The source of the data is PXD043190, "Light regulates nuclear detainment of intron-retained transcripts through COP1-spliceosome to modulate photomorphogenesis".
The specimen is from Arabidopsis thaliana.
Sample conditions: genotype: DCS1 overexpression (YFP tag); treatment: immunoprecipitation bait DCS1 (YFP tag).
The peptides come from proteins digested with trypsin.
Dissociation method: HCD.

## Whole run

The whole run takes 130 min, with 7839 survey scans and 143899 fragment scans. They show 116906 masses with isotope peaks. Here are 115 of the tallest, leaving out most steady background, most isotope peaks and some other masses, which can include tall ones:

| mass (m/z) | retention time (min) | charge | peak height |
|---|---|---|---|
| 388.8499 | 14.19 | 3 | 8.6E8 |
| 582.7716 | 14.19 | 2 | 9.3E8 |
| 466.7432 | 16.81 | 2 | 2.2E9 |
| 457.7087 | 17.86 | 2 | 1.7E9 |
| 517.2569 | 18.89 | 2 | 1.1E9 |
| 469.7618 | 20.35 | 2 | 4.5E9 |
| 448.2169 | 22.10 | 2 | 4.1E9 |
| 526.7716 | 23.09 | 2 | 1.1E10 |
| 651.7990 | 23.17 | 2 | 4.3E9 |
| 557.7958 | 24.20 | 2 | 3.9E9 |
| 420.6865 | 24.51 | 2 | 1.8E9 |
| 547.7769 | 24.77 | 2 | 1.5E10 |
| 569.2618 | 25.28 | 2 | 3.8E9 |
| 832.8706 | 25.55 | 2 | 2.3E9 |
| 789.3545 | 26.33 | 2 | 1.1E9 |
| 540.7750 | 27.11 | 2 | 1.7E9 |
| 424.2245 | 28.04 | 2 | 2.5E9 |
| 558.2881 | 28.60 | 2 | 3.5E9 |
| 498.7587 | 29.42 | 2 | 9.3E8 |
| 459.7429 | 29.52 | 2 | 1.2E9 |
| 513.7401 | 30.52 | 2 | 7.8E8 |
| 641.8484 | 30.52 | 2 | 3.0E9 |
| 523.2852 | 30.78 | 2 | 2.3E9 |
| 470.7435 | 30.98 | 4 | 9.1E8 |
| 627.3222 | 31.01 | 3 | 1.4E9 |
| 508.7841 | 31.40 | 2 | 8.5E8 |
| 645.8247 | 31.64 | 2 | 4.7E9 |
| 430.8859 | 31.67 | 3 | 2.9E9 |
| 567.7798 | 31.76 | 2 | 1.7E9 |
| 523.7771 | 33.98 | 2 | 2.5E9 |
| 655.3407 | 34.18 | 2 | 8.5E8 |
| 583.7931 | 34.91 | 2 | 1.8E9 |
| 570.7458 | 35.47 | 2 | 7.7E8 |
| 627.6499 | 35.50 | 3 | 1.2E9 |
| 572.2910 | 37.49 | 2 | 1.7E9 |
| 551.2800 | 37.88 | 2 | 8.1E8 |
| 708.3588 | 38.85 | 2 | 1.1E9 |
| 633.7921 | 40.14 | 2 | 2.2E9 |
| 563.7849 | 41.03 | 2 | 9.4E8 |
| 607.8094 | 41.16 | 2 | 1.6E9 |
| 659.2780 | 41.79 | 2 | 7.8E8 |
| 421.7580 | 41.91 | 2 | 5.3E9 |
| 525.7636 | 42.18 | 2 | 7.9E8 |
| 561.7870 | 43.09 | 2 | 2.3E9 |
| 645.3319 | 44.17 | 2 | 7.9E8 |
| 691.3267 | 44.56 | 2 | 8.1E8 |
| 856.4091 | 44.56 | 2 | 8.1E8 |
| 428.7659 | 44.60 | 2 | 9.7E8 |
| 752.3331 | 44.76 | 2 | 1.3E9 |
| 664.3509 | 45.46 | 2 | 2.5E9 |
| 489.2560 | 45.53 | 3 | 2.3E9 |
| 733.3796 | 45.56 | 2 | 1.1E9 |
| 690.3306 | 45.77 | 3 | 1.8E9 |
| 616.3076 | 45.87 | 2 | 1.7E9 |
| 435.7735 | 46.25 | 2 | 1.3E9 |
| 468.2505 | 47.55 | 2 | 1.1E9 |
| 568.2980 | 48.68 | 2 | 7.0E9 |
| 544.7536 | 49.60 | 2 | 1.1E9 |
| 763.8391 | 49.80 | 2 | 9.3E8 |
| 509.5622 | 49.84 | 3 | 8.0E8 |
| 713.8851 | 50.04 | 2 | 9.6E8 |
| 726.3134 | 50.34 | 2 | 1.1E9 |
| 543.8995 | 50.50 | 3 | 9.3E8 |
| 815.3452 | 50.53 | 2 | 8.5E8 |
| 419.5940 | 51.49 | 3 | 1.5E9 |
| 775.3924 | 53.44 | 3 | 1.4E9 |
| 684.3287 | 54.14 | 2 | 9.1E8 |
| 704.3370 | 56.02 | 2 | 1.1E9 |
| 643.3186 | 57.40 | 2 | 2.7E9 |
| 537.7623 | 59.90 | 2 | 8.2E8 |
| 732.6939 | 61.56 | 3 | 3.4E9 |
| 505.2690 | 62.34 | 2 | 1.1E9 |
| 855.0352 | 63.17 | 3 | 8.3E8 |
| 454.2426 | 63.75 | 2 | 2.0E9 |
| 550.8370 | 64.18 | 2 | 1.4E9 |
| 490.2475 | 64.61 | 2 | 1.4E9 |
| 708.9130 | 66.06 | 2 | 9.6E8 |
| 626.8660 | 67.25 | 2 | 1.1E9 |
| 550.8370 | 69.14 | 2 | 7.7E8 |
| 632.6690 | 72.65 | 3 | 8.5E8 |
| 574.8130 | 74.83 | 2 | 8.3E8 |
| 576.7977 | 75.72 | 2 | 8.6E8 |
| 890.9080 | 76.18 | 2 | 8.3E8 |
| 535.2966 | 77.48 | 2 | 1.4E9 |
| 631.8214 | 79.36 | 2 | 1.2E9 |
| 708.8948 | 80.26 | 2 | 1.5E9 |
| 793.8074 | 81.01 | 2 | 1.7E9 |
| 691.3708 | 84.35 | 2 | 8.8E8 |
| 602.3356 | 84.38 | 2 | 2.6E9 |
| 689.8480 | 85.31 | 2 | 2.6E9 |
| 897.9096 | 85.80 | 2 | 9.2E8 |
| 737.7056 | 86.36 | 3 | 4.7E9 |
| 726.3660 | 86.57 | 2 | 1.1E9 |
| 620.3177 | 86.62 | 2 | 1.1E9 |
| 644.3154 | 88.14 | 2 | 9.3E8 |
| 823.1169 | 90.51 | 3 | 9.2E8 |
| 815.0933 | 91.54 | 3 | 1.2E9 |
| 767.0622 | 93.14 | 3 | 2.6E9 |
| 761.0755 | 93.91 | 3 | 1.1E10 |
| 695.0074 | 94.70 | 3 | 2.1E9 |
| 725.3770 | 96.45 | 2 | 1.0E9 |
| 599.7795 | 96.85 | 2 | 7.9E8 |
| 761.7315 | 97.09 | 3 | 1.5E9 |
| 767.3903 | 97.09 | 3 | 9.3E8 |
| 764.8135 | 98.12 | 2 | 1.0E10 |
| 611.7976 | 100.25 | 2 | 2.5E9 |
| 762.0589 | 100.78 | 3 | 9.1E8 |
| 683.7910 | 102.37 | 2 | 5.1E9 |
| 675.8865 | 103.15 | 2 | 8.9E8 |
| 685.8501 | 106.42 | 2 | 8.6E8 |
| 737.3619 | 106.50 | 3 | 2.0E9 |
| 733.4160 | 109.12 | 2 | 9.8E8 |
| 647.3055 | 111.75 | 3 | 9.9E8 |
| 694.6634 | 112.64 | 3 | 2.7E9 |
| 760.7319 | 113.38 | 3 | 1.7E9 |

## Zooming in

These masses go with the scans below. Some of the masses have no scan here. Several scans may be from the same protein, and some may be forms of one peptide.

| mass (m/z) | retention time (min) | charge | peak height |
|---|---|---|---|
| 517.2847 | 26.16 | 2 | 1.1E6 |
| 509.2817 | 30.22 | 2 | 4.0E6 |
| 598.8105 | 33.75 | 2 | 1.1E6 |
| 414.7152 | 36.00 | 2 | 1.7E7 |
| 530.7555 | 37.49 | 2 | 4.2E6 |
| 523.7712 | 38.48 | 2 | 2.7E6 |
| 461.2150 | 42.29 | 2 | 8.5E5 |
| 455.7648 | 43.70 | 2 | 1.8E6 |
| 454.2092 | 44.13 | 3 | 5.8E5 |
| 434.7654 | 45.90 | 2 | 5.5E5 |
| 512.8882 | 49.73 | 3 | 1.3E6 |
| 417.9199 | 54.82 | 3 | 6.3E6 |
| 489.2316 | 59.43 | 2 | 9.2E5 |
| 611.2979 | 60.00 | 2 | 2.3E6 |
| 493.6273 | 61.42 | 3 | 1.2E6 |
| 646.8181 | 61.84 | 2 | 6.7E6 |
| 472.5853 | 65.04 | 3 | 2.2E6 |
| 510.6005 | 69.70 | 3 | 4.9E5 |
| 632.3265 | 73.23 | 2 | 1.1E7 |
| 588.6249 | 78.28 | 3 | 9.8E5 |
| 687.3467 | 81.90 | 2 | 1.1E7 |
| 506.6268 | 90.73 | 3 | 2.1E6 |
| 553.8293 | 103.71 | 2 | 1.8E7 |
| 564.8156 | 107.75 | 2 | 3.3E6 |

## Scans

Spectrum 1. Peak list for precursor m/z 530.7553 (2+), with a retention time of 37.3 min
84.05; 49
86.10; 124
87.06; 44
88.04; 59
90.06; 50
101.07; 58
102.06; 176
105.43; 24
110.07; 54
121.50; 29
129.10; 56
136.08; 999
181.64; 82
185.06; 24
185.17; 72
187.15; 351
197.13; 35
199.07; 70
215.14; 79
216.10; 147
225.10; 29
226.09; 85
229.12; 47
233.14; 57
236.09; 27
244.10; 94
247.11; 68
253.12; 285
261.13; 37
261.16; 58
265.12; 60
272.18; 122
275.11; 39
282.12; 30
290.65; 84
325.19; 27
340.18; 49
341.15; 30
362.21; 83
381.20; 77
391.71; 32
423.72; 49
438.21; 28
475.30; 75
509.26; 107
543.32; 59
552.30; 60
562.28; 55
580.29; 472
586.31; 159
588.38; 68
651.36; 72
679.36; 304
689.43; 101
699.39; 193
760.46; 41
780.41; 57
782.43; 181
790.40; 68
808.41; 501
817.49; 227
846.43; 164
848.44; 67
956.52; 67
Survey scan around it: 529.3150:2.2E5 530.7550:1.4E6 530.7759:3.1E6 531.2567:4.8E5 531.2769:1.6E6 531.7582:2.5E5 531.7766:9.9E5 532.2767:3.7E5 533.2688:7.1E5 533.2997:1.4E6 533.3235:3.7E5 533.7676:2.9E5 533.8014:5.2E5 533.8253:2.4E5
Proposed sequence: HSGVGAAVEYA (prob. 0.99)
Source protein: Beta carbonic anhydrase 4 (BCA4, Q94CE4)
Fragment ions: 84.05 [imm. E-H2O] | 90.06 [y1] | 102.06 [imm. E] | 110.07 [imm. H] | 136.08 [imm. Y] | 225.10 [b2] | 229.12 [int. VE] | 253.12 [y2] | 282.12 [b3] | 290.65 [b7++] | 340.18 [b8++] | 381.20 [b4] | 509.26 [b6] | 552.30 [a7] | 562.28 [b7-H2O] | 580.29 [b7] | 651.36 [a8] | 679.36 [b8] | 780.41 [a9] | 790.40 [b9-H2O] | 808.41 [b9]

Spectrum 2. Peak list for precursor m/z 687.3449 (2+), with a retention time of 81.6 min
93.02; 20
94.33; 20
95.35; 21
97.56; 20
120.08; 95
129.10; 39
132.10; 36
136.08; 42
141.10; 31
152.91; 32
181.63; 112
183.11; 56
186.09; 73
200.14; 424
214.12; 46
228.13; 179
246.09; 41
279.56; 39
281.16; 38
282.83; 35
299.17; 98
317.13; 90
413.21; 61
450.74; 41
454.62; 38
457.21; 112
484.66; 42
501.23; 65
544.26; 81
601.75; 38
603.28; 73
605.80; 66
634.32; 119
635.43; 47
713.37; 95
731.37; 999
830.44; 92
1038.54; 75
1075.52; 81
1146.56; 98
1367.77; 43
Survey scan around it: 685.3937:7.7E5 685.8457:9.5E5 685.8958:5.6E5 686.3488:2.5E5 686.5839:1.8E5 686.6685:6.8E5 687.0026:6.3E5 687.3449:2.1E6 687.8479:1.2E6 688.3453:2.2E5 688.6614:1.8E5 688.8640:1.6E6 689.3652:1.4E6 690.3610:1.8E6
Proposed sequence: NIANMVPPFDQK (prob. 0.99)
Source protein: Beta carbonic anhydrase 4 (BCA4, Q94CE4)
Fragment ions: 120.08 [imm. F] | 129.10 [y1-H2O] | 186.09 [int. AN] | 200.14 [a2] | 228.13 [b2] | 246.09 [int. NM] | 281.16 [b3-H2O] | 299.17 [b3] | 317.13 [int. ANM] | 413.21 [b4] | 457.21 [int. PPFD] | 544.26 [b5] | 634.32 [y5] | 713.37 [y6-H2O] | 731.37 [y6] | 830.44 [y7] | 1075.52 [y9] | 1146.56 [y10]

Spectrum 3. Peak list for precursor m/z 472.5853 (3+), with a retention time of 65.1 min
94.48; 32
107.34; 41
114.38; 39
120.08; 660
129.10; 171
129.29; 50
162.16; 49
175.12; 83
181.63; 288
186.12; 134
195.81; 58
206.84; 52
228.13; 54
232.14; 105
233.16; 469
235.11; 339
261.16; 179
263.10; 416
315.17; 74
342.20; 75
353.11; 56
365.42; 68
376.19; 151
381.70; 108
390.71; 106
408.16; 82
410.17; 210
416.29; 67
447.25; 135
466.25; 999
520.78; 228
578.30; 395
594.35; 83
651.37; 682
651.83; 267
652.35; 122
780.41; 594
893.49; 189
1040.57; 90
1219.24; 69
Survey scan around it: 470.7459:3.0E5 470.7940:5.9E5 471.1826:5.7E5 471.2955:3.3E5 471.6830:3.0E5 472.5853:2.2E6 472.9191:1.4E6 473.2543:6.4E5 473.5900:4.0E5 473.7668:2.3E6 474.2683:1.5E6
Proposed sequence: IFDFLEGKPHGR (prob. 0.99)
Source protein: Protein STRICTOSIDINE SYNTHASE-LIKE 4 (SSL4, Q9SD07)
Fragment ions: 120.08 [imm. F] | 175.12 [y1] | 186.12 [int. GK] | 232.14 [y2] | 233.16 [a2] | 235.11 [int. FD-CO] | 261.16 [b2] | 263.10 [int. FD] | 315.17 [int. EGK] | 376.19 [b3] | 381.70 [y7-H2O++] | 390.71 [y7++] | 410.17 [int. FDF] | 447.25 [y8++] | 466.25 [y4] | 520.78 [y9++] | 578.30 [y10++] | 594.35 [y5] | 651.37 [y6] | 651.83 [y11++] | 780.41 [y7] | 893.49 [y8] | 1040.57 [y9]

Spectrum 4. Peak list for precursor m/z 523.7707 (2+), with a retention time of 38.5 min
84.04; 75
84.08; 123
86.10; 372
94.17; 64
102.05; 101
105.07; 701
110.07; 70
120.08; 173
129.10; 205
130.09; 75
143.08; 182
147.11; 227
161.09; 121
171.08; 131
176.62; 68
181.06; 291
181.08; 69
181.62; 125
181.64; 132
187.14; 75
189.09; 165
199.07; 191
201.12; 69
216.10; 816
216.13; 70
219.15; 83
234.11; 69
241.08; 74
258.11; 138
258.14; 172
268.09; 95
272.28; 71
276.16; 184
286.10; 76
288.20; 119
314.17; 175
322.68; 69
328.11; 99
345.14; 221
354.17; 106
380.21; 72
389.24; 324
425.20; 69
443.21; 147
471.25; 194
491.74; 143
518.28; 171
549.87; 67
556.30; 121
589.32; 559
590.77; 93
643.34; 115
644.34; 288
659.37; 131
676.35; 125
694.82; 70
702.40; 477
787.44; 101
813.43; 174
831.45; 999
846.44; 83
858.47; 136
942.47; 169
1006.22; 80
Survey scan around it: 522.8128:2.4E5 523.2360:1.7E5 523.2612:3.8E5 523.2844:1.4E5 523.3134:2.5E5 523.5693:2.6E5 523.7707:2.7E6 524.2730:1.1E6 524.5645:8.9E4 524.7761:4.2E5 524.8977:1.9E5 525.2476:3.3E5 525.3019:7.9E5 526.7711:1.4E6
Proposed sequence: SQELAELEK (prob. 0.99)
Source protein: Protein CROWDED NUCLEI 4 (CRWN4, Q9FLH0)
Fragment ions: 84.04 [imm. E-H2O] | 84.08 [imm. K-NH3] | 86.10 [imm. L/I] | 102.05 [imm. E] | 129.10 [y1-H2O] | 130.09 [y1-NH3] | 147.11 [y1] | 199.07 [b2-NH3] | 216.10 [b2] | 258.11 [int. QE] | 258.14 [y2-H2O] | 276.16 [y2] | 314.17 [int. ELA] | 328.11 [b3-NH3] | 345.14 [b3] | 389.24 [y3] | 443.21 [int. ELAE] | 471.25 [y8-H2O++] | 518.28 [y4] | 589.32 [y5] | 702.40 [y6] | 813.43 [y7-H2O] | 831.45 [y7] | 942.47 [y8-NH3]

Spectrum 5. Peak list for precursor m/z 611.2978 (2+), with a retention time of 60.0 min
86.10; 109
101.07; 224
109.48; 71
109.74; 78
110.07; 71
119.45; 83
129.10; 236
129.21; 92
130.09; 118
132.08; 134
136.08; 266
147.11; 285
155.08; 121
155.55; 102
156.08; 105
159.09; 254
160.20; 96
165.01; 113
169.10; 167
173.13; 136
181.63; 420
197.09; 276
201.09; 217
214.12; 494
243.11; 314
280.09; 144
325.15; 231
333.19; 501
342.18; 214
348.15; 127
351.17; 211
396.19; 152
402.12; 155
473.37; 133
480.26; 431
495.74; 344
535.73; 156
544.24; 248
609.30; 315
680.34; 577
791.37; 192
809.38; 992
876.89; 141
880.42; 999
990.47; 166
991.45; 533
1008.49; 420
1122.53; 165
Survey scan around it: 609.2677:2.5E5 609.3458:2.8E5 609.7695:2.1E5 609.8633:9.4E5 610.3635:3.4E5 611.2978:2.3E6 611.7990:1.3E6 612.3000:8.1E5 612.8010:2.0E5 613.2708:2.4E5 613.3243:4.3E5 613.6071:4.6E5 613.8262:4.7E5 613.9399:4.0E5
Proposed sequence: VNQAEAEFWK (prob. 0.99)
Source protein: L-galactono-1,4-lactone dehydrogenase, mitochondrial (GLDH, Q9SU56)
Fragment ions: 101.07 [imm. Q] | 129.10 [y1-H2O] | 130.09 [y1-NH3] | 147.11 [y1] | 159.09 [imm. W] | 197.09 [b2-NH3] | 201.09 [int. AE] | 214.12 [b2] | 243.11 [int. NQ] | 325.15 [b3-NH3] | 333.19 [y2] | 342.18 [b3] | 348.15 [int. AEF] | 396.19 [b4-NH3] | 480.26 [y3] | 495.74 [y8-H2O++] | 609.30 [y4] | 680.34 [y5] | 791.37 [y6-H2O] | 809.38 [y6] | 880.42 [y7] | 990.47 [y8-H2O] | 991.45 [y8-NH3] | 1008.49 [y8] | 1122.53 [y9]

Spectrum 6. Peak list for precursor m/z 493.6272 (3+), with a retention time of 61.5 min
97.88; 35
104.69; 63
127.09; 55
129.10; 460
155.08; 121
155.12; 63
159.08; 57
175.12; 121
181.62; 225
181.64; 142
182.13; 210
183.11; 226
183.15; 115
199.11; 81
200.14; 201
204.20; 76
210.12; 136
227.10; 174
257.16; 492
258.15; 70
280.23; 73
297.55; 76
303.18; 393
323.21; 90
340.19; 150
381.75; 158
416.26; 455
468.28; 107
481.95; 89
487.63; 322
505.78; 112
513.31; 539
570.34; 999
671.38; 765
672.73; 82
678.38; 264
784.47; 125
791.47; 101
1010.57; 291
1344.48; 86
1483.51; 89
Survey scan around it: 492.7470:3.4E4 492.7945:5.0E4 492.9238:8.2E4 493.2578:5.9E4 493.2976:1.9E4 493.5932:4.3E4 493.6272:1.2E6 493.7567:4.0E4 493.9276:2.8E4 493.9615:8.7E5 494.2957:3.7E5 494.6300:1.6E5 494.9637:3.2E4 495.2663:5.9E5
Proposed sequence: QVIKPELTGPLGAR (prob. 0.99)
Source protein: Gb|AAD20392.1 (Q9FGE0)
Fragment ions: 127.09 [int. GP-CO] | 155.08 [int. GP] | 159.08 [int. TG] | 175.12 [y1] | 199.11 [int. PE-CO] | 200.14 [a2] | 210.12 [b2-H2O] | 227.10 [int. PE] | 257.16 [y5++] | 303.18 [y3] | 323.21 [b3-H2O] | 340.19 [int. PEL] | 416.26 [y4] | 468.28 [int. IKPE] | 487.63 [prec-H2O+++] | 513.31 [y5] | 570.34 [y6] | 671.38 [y7] | 678.38 [b6-NH3] | 784.47 [y8] | 791.47 [b7-NH3] | 1010.57 [y10]

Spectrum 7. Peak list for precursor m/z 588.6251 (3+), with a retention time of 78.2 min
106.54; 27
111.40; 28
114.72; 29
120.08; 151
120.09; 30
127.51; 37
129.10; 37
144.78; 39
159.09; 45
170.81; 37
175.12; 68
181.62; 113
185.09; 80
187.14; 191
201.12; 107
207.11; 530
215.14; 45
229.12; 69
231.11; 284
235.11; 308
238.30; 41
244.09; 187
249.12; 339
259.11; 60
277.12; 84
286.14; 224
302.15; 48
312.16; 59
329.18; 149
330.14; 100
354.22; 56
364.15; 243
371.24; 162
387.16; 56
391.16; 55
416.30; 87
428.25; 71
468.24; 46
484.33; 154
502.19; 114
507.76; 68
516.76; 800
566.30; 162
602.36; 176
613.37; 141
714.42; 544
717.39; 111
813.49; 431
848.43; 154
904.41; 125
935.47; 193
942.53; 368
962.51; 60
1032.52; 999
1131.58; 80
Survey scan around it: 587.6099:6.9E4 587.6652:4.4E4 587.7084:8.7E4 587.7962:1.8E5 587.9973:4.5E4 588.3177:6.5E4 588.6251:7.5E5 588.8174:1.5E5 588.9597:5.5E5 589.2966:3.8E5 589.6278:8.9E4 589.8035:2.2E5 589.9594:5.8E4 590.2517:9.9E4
Proposed sequence: EFAGDIVPSMDGEIRK (prob. 0.99)
Source protein: Dihydrolipoyl dehydrogenase 1, mitochondrial (LPD1, Q9M5K3)
Fragment ions: 120.08 [imm. F] | 129.10 [y1-H2O] | 185.09 [int. PS] | 201.12 [int. DI-CO] | 229.12 [int. DI] | 244.09 [int. AGD] | 249.12 [a2] | 259.11 [b2-H2O] | 277.12 [b2] | 286.14 [int. GDI] | 330.14 [b3-H2O] | 387.16 [b4-H2O] | 416.30 [y3] | 468.24 [y8++] | 502.19 [b5-H2O] | 507.76 [y9-H2O++] | 516.76 [y9++] | 566.30 [y10++] | 602.36 [y5] | 717.39 [y6] | 848.43 [y7] | 935.47 [y8] | 1032.52 [y9] | 1131.58 [y10]

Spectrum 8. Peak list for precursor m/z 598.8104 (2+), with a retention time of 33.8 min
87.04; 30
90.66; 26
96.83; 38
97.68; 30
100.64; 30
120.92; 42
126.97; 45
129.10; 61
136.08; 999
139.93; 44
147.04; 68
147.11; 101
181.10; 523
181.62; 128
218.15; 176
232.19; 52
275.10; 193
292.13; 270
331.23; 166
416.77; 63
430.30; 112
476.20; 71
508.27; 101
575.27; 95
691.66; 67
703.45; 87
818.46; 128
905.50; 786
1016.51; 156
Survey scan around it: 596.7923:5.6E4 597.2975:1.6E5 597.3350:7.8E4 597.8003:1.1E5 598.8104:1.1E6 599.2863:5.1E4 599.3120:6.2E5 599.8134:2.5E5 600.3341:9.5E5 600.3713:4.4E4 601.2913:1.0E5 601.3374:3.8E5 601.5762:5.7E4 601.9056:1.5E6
Proposed sequence: YQSDSSVVIAK (prob. 0.99)
Source protein: Protein disulfide isomerase-like 1-1 (PDIL1-1, Q9XI01)
Fragment ions: 129.10 [y1-H2O] | 136.08 [imm. Y] | 147.11 [y1] | 218.15 [y2] | 275.10 [b2-NH3] | 292.13 [b2] | 331.23 [y3] | 430.30 [y4] | 508.27 [y10-H2O++] | 818.46 [y8] | 905.50 [y9] | 1016.51 [y10-NH3]

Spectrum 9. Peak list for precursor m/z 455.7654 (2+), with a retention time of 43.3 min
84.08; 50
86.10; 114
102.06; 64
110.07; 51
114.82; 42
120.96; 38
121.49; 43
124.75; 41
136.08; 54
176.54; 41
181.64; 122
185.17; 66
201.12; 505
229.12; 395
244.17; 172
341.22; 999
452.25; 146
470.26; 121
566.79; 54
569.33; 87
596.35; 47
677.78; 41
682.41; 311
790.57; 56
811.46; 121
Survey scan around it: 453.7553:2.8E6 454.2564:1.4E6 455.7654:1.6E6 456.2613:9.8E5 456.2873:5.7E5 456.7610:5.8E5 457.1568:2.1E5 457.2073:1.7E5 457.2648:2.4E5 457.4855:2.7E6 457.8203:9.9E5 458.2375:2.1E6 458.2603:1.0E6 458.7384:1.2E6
Proposed sequence: VELVEPPK (prob. 0.99)
Source protein: Methionine--tRNA ligase, cytoplasmic (At4g13780, Q9SVN5)
Fragment ions: 84.08 [imm. K-NH3] | 86.10 [imm. L/I] | 102.06 [imm. E] | 201.12 [a2] | 229.12 [b2] | 244.17 [y2] | 341.22 [y3] | 452.25 [y4-H2O] | 470.26 [y4] | 569.33 [y5] | 682.41 [y6] | 811.46 [y7]

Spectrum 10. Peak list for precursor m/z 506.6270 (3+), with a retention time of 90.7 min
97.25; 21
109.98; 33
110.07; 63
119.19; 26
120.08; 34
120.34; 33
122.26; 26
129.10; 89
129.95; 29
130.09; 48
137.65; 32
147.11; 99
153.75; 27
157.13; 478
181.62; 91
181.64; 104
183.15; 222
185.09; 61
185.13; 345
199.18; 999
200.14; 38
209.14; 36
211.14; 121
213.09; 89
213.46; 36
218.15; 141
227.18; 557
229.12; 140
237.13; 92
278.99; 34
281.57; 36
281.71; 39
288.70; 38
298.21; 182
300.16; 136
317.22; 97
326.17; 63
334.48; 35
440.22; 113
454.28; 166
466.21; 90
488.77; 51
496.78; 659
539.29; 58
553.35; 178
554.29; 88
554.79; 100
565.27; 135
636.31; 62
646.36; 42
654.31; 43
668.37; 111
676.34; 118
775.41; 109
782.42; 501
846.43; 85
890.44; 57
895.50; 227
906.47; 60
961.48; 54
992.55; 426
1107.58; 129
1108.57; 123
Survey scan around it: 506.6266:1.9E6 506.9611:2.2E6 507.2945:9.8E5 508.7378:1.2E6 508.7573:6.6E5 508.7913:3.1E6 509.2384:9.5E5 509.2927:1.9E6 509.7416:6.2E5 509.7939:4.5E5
Proposed sequence: LLALDPLNDVHVAK (prob. 0.99)
Source protein: L-galactono-1,4-lactone dehydrogenase, mitochondrial (GLDH, Q9SU56)
Fragment ions: 110.07 [imm. H] | 129.10 [y1-H2O] | 130.09 [y1-NH3] | 147.11 [y1] | 157.13 [int. LA-CO] | 183.15 [int. PL-CO] | 185.09 [int. DP-CO] | 185.13 [int. LA] | 199.18 [a2] | 200.14 [y2-H2O] | 209.14 [int. VH-CO] | 211.14 [int. PL] | 213.09 [int. DP] | 218.15 [y2] | 227.18 [b2] | 229.12 [int. LD] | 237.13 [int. VH] | 298.21 [b3] | 300.16 [int. ALD] | 317.22 [y3] | 326.17 [y6-NH3++] | 440.22 [int. DPLN] | 454.28 [y4] | 466.21 [int. NDVH] | 496.78 [y9++] | 553.35 [y5] | 554.29 [y10++] | 554.79 [y10++ M+1] | 646.36 [y12++] | 668.37 [y6] | 676.34 [int. PLNDVH] | 782.42 [y7] | 895.50 [y8] | 992.55 [y9] | 1107.58 [y10]

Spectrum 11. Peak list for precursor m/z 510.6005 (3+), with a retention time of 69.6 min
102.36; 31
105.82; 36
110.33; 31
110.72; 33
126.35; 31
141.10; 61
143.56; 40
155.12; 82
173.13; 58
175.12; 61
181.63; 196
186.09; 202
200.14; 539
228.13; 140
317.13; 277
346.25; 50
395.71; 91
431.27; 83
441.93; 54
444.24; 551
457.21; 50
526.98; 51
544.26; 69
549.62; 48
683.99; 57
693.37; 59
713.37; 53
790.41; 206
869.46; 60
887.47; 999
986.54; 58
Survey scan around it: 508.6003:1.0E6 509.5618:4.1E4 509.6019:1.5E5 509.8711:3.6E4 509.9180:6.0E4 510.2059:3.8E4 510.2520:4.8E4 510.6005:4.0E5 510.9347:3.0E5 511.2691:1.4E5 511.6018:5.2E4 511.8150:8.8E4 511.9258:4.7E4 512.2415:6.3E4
Relative to scan 2, the neutral mass is about 156.10 Da heavier. The peaks in common include scan 2's b2. Moved by the same mass: scan 2's y5 to 790.41 (y6 here), y6 to 887.47 (y7 here), y7 to 986.54 (y8 here).
Proposed sequence: NIANMVPPFDQKR (prob. 0.99)
Source protein: Beta carbonic anhydrase 4 (BCA4, Q94CE4)
Fragment ions: 175.12 [y1] | 186.09 [int. AN] | 200.14 [a2] | 228.13 [b2] | 317.13 [int. ANM] | 395.71 [y6++] | 431.27 [y3] | 444.24 [y7++] | 457.21 [int. PPFD] | 693.37 [y5] | 790.41 [y6] | 869.46 [y7-H2O] | 887.47 [y7] | 986.54 [y8]

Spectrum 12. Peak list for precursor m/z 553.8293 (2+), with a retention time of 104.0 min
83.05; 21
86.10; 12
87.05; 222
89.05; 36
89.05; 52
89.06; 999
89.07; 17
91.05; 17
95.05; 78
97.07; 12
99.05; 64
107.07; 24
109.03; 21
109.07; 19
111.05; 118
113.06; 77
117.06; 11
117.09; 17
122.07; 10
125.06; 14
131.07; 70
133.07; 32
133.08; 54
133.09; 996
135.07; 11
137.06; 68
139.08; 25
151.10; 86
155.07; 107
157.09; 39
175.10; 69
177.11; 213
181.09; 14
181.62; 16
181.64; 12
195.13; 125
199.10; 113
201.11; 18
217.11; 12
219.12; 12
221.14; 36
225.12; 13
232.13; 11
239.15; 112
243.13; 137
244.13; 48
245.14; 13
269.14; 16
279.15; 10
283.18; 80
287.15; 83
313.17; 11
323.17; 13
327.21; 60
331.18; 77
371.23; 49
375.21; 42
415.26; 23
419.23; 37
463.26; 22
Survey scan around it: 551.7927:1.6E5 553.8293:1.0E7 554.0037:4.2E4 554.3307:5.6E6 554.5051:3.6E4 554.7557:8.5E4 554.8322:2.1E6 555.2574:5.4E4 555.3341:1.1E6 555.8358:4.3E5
Proposed sequence: unknown

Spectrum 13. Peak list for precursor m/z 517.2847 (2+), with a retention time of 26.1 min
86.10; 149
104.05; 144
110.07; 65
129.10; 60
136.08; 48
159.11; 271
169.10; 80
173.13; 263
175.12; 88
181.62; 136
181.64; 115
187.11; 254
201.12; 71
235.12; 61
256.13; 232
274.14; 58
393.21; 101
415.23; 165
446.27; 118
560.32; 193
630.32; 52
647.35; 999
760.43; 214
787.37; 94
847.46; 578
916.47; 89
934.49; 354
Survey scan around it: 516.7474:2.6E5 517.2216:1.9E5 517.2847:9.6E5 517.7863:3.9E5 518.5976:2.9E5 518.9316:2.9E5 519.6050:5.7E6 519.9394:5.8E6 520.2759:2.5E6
Proposed sequence: VSSISNGTIR (prob. 0.99)
Source protein: Methionine--tRNA ligase, cytoplasmic (At4g13780, Q9SVN5)
Fragment ions: 86.10 [imm. L/I] | 159.11 [a2] | 169.10 [b2-H2O] | 173.13 [int. SI-CO] | 175.12 [y1] | 187.11 [b2] | 201.12 [int. SI] | 256.13 [b3-H2O] | 274.14 [b3] | 415.23 [y8-H2O++] | 446.27 [y4] | 560.32 [y5] | 630.32 [y6-NH3] | 647.35 [y6] | 760.43 [y7] | 847.46 [y8] | 934.49 [y9]

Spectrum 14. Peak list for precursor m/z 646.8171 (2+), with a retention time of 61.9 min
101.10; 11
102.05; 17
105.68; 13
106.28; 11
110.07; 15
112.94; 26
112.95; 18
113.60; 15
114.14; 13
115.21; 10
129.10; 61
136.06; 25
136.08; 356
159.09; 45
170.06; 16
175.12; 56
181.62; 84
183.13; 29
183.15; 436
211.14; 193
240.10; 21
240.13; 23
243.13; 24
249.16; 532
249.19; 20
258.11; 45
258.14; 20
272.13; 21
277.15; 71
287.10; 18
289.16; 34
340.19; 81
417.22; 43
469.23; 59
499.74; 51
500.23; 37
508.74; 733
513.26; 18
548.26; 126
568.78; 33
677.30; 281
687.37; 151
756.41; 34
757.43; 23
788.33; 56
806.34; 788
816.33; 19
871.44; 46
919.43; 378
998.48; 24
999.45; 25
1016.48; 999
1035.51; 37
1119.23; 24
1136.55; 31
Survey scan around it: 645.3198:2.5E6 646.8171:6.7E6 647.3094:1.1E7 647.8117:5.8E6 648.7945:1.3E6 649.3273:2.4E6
Proposed sequence: YIPLEEMQNR (prob. 0.99)
Source protein: Methionine--tRNA ligase, cytoplasmic (At4g13780, Q9SVN5)
Fragment ions: 102.05 [imm. E] | 136.08 [imm. Y] | 175.12 [y1] | 183.15 [int. IP-CO] | 211.14 [int. IP] | 243.13 [int. LE] | 249.16 [a2] | 272.13 [y2-NH3] | 277.15 [b2] | 289.16 [y2] | 340.19 [int. PLE] | 417.22 [y3] | 469.23 [int. PLEE] | 499.74 [y8-H2O++] | 500.23 [y8-NH3++] | 508.74 [y8++] | 548.26 [y4] | 677.30 [y5] | 788.33 [y6-H2O] | 806.34 [y6] | 919.43 [y7] | 999.45 [y8-NH3] | 1016.48 [y8]

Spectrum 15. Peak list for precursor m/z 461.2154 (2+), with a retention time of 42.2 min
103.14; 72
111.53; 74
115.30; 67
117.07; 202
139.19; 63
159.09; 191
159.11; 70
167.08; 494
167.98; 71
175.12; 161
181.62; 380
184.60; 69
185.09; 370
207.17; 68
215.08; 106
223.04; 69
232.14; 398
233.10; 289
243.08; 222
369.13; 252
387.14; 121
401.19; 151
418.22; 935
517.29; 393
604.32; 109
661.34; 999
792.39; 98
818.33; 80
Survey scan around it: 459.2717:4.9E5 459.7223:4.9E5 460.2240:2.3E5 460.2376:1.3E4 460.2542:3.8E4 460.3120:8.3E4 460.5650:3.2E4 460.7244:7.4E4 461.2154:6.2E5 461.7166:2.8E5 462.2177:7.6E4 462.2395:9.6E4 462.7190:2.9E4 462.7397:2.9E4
Proposed sequence: EMGSVWGR (prob. 0.99)
Source protein: Dihydrolipoyl dehydrogenase 1, mitochondrial (LPD1, Q9M5K3) (or a close relative)
Fragment ions: 159.09 [imm. W] | 175.12 [y1] | 232.14 [y2] | 233.10 [a2] | 243.08 [b2-H2O] | 387.14 [b4-H2O] | 401.19 [y3-NH3] | 418.22 [y3] | 517.29 [y4] | 604.32 [y5] | 661.34 [y6] | 792.39 [y7]

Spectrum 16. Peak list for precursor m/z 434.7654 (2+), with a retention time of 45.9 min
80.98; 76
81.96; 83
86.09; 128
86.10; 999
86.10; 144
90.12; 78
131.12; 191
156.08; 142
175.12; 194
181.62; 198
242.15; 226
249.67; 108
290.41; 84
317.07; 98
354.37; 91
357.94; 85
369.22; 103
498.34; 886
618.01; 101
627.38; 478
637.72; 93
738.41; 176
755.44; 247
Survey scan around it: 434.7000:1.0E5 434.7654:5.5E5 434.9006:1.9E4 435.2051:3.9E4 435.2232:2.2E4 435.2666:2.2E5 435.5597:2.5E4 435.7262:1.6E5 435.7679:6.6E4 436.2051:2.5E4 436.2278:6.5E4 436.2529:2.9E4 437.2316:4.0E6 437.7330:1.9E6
Proposed sequence: IQEPLLR (prob. 0.75)
Source protein: At2g16660/T24I21.7 (At2g16660, Q9SLF1), if the peptide is right
Fragment ions: 86.10 [imm. L/I] | 175.12 [y1] | 242.15 [b2] | 249.67 [y4++] | 369.22 [y6-H2O++] | 498.34 [y4] | 627.38 [y5] | 738.41 [y6-NH3] | 755.44 [y6]

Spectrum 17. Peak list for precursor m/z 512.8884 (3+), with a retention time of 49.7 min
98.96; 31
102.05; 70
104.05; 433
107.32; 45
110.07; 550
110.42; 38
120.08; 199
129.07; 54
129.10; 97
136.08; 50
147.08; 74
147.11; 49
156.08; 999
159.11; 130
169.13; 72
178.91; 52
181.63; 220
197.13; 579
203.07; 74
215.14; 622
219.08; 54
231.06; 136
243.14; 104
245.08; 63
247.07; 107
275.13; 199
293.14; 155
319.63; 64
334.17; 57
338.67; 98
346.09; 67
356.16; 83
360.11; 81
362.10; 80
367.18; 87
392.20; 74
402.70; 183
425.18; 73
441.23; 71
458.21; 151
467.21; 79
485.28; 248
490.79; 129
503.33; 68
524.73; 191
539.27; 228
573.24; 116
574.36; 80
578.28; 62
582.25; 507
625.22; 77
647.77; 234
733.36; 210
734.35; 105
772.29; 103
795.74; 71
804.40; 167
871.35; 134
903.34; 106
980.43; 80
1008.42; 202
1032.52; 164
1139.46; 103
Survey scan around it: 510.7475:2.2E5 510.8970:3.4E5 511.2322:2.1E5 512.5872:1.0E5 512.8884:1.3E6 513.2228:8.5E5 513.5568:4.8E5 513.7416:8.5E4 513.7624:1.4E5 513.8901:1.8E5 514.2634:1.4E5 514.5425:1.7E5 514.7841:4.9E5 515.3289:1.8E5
Proposed sequence: ELMDDEAGHFVHH (prob. 0.99)
Source protein: Pectinesterase 31 (PME31, Q9LVQ0)
Fragment ions: 102.05 [a1] | 104.05 [imm. M] | 110.07 [imm. H] | 120.08 [imm. F] | 129.07 [int. AG] | 156.08 [y1] | 203.07 [int. DD-CO] | 215.14 [a2] | 219.08 [int. MD-CO] | 231.06 [int. DD] | 245.08 [int. DE] | 247.07 [int. MD] | 275.13 [y2-H2O] | 293.14 [y2] | 338.67 [y5++] | 356.16 [b3-H2O] | 360.11 [int. DDE] | 362.10 [int. MDD] | 367.18 [y6++] | 392.20 [y3] | 402.70 [y7++] | 441.23 [int. GHFV] | 458.21 [y8-H2O++] | 467.21 [y8++] | 524.73 [y9++] | 539.27 [y4] | 573.24 [b10++] | 582.25 [y10++] | 647.77 [y11++] | 733.36 [y6] | 804.40 [y7]

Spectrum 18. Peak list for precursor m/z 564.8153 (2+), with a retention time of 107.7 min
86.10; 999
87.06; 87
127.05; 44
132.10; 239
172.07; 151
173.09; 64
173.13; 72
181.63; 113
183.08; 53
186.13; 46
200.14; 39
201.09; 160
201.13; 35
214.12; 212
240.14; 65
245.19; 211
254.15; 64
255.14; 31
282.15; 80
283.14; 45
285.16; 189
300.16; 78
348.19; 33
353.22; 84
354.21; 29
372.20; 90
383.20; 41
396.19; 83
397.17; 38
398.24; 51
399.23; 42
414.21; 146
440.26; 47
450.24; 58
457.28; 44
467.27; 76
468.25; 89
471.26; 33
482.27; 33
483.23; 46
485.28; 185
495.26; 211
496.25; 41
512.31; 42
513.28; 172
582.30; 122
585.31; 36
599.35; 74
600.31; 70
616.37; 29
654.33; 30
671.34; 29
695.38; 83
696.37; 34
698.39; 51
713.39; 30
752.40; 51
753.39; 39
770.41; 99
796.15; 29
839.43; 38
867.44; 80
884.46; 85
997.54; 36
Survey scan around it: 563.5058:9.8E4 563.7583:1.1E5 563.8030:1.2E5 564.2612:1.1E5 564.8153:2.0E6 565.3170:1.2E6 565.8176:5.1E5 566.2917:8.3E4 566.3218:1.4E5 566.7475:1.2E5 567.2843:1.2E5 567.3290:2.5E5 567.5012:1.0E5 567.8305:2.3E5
Proposed sequence: EAVNVSLGNLL (prob. 0.99)
Source protein: Beta carbonic anhydrase 4 (BCA4, Q94CE4) (or a close relative)
Fragment ions: 86.10 [imm. L/I] | 87.06 [imm. N] | 132.10 [y1] | 172.07 [int. GN] | 173.09 [a2] | 173.13 [int. SL-CO] | 183.08 [b2-H2O] | 186.13 [int. VN-CO] | 201.09 [b2] | 201.13 [int. SL] | 214.12 [int. VN] | 245.19 [y2] | 282.15 [b3-H2O] | 285.16 [int. AVN] | 300.16 [b3] | 372.20 [int. SLGN] | 396.19 [b4-H2O] | 397.17 [b4-NH3] | 398.24 [y4-H2O] | 399.23 [y4-NH3] | 414.21 [b4] | 485.28 [a5] | 495.26 [b5-H2O] | 496.25 [b5-NH3] | 512.31 [y5-NH3] | 513.28 [b5] | 582.30 [b6-H2O] | 599.35 [y6-NH3] | 600.31 [b6] | 616.37 [y6] | 695.38 [b7-H2O] | 696.37 [b7-NH3] | 713.39 [b7] | 752.40 [b8-H2O] | 753.39 [b8-NH3] | 770.41 [b8] | 867.44 [b9-NH3] | 884.46 [b9] | 997.54 [b10]

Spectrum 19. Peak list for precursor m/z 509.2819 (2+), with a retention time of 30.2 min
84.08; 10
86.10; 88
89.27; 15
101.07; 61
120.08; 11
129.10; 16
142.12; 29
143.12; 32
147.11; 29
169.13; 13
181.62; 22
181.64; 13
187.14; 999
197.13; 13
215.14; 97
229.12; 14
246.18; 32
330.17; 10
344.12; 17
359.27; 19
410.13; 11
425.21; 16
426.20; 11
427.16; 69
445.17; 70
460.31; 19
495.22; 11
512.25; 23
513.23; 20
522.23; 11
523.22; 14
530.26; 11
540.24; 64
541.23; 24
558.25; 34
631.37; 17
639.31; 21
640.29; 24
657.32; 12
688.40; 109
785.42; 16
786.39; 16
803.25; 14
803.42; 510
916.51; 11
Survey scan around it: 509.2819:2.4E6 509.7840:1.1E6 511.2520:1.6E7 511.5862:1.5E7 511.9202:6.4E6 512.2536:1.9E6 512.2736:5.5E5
Proposed sequence: TIDGGNTIVK (prob. 0.99)
Source protein: Dihydrolipoyl dehydrogenase 1, mitochondrial (LPD1, Q9M5K3)
Fragment ions: 84.08 [imm. K-NH3] | 86.10 [imm. L/I] | 129.10 [y1-H2O] | 147.11 [y1] | 187.14 [a2] | 197.13 [b2-H2O] | 215.14 [b2] | 229.12 [int. ID] | 246.18 [y2] | 330.17 [b3] | 344.12 [int. DGGN] | 359.27 [y3] | 426.20 [b5-H2O] | 460.31 [y4] | 530.26 [a6] | 540.24 [b6-H2O] | 541.23 [b6-NH3] | 558.25 [b6] | 631.37 [y6] | 688.40 [y7] | 785.42 [y8-H2O] | 786.39 [y8-NH3] | 803.42 [y8] | 916.51 [y9]

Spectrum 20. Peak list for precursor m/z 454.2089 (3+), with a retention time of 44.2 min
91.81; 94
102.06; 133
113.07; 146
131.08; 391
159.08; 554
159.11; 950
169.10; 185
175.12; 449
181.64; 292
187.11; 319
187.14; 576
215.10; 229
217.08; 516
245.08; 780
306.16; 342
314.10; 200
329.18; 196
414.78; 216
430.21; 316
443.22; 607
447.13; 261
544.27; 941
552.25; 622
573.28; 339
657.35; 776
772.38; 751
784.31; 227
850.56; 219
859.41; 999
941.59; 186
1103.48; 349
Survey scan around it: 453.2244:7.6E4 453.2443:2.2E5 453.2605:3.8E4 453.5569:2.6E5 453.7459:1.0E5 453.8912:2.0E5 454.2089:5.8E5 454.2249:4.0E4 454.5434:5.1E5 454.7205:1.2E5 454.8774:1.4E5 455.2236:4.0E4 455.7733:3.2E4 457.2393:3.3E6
Proposed sequence: ASVDESDLTHMR (prob. 0.99)
Source protein: Protein CROWDED NUCLEI 4 (CRWN4, Q9FLH0)
Fragment ions: 102.06 [imm. E] | 131.08 [a2] | 159.08 [b2] | 159.11 [int. SV-CO] | 169.10 [int. SV-H2O] | 175.12 [y1] | 187.11 [int. SV] | 215.10 [int. VD] | 217.08 [int. ES] | 245.08 [int. DE] | 306.16 [y2] | 329.18 [y5++] | 430.21 [y7++] | 443.22 [y3] | 447.13 [int. DESD] | 544.27 [y4] | 552.25 [y9++] | 657.35 [y5] | 772.38 [y6] | 859.41 [y7] | 1103.48 [y9]

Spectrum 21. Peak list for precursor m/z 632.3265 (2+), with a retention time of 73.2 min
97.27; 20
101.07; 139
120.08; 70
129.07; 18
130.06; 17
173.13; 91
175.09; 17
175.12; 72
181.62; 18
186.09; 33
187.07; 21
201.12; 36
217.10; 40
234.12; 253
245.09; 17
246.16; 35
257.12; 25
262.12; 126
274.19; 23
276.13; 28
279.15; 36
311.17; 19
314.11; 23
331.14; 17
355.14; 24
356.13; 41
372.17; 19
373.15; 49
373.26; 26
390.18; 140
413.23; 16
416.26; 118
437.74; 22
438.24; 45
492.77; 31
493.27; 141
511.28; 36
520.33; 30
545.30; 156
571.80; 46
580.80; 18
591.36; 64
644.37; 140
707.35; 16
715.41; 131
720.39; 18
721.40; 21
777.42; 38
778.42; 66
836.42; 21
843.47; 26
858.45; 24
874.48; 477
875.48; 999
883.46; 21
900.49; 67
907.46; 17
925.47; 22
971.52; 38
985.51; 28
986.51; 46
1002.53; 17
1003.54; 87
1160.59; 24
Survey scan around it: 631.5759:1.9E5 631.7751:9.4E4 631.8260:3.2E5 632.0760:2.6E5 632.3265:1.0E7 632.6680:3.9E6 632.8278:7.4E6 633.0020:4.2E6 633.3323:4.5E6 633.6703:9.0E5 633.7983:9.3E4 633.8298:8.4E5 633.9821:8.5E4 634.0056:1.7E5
Proposed sequence: NFQPGEAFVVR (prob. 0.99)
Source protein: Beta carbonic anhydrase 4 (BCA4, Q94CE4)
Fragment ions: 101.07 [imm. Q] | 120.08 [imm. F] | 175.12 [y1] | 234.12 [a2] | 245.09 [b2-NH3] | 262.12 [b2] | 274.19 [y2] | 372.17 [b3-H2O] | 373.15 [b3-NH3] | 373.26 [y3] | 390.18 [b3] | 437.74 [y8++] | 492.77 [y9-H2O++] | 520.33 [y4] | 591.36 [y5] | 720.39 [y6] | 777.42 [y7] | 874.48 [y8] | 985.51 [y9-NH3] | 1002.53 [y9]

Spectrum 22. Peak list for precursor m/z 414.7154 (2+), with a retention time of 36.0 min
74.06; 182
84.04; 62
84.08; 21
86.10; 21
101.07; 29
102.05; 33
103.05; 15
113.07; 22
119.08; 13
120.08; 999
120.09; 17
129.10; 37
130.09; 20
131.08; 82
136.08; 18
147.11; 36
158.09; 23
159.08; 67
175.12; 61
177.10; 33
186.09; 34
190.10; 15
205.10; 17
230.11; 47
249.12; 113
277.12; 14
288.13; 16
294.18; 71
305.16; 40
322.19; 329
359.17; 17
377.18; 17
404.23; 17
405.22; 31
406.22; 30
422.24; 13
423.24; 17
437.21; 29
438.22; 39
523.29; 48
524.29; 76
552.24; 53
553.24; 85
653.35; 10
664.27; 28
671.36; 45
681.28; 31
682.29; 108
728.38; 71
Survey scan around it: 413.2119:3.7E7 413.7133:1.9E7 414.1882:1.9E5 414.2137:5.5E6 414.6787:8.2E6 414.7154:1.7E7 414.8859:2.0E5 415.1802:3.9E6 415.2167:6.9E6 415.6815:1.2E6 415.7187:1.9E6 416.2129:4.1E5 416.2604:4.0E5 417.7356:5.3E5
Proposed sequence: TGFTQFK (prob. 0.99)
Source protein: Beta carbonic anhydrase 4 (BCA4, Q94CE4)
Fragment ions: 74.06 [a1] | 84.04 [imm. Q-NH3] | 84.08 [imm. K-NH3] | 101.07 [imm. Q] | 120.08 [imm. F] | 129.10 [y1-H2O] | 130.09 [y1-NH3] | 131.08 [a2] | 147.11 [y1] | 159.08 [b2] | 177.10 [int. GF-CO] | 205.10 [int. GF] | 230.11 [int. TQ] | 249.12 [int. FT] | 288.13 [b3-H2O] | 294.18 [y2] | 359.17 [int. FTQ-H2O] | 377.18 [int. FTQ] | 404.23 [y3-H2O] | 422.24 [y3] | 523.29 [y4]

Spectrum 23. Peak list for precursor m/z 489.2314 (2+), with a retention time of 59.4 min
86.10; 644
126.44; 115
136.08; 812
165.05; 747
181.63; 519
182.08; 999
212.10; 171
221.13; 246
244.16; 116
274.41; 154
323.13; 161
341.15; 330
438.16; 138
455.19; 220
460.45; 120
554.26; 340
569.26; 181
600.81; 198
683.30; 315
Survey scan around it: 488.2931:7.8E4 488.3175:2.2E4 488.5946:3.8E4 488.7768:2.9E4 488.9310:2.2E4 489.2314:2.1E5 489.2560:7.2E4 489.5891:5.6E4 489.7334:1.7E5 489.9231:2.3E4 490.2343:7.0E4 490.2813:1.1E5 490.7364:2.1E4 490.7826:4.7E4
Proposed sequence: NPENVELY (prob. 0.99)
Source protein: Methionine--tRNA ligase, cytoplasmic (At4g13780, Q9SVN5)
Fragment ions: 86.10 [imm. L/I] | 136.08 [imm. Y] | 182.08 [y1] | 212.10 [b2] | 323.13 [b3-H2O] | 341.15 [b3] | 438.16 [b4-NH3] | 455.19 [b4] | 554.26 [b5] | 569.26 [int. PENVE] | 683.30 [b6]

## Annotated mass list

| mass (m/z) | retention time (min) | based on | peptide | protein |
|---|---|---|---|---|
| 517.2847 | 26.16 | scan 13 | VSSISNGTIR | At4g13780 |
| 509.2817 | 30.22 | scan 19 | TIDGGNTIVK | LPD1 |
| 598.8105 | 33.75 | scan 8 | YQSDSSVVIAK | PDIL1-1 |
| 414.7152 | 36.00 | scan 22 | TGFTQFK | BCA4 |
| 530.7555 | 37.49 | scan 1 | HSGVGAAVEYA | BCA4 |
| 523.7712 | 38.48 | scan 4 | SQELAELEK | CRWN4 |
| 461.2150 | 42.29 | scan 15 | EMGSVWGR | LPD1 (or a close relative) |
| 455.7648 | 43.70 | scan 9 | VELVEPPK | At4g13780 |
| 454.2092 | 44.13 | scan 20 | ASVDESDLTHMR | CRWN4 |
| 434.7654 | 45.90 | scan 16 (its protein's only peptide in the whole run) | IQEPLLR (uncertain) | At2g16660/T24I21.7 (Q9SLF1), if the peptide is right (rests on one peptide) |
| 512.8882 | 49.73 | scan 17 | ELMDDEAGHFVHH | PME31 |
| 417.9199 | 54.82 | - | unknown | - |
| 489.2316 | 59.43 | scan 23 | NPENVELY | At4g13780 |
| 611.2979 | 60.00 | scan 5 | VNQAEAEFWK | GLDH |
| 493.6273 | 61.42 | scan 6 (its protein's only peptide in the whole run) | QVIKPELTGPLGAR | Gb|AAD20392.1 (Q9FGE0) (rests on one peptide) |
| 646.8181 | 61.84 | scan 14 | YIPLEEMQNR | At4g13780 |
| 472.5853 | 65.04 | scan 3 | IFDFLEGKPHGR | SSL4 |
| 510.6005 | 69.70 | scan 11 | NIANMVPPFDQKR | BCA4 |
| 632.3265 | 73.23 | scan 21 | NFQPGEAFVVR | BCA4 |
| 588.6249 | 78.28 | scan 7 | EFAGDIVPSMDGEIRK | LPD1 |
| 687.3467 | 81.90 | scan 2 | NIANMVPPFDQK | BCA4 |
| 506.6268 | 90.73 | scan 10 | LLALDPLNDVHVAK | GLDH |
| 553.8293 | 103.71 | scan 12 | unknown | - |
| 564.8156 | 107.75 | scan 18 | EAVNVSLGNLL | BCA4 (or a close relative) |

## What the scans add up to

- Scans 1, 2, 11, 18, 21 and 22: 6 peptides of Beta carbonic anhydrase 4 (BCA4, Q94CE4). These scans cover residues 76-82, 121-155 and 226-236 of its 280 residues. 1 of the peptides could also come from a close relative.
- Scans 4 and 20: 2 peptides of Protein CROWDED NUCLEI 4 (CRWN4, Q9FLH0). These scans cover residues 99-110 and 274-282 of its 1010 residues.
- Scans 5 and 10: 2 peptides of L-galactono-1,4-lactone dehydrogenase, mitochondrial (GLDH, Q9SU56). These scans cover residues 399-422 of its 610 residues.
- Scans 7, 15 and 19: 3 peptides of Dihydrolipoyl dehydrogenase 1, mitochondrial (LPD1, Q9M5K3). These scans cover residues 167-176, 228-235 and 244-259 of its 507 residues. 1 of the peptides could also come from a close relative.
- Scans 9, 13, 14 and 23: 4 peptides of Methionine--tRNA ligase, cytoplasmic (At4g13780, Q9SVN5). These scans cover residues 297-304, 680-689, 722-729 and 788-797 of its 797 residues.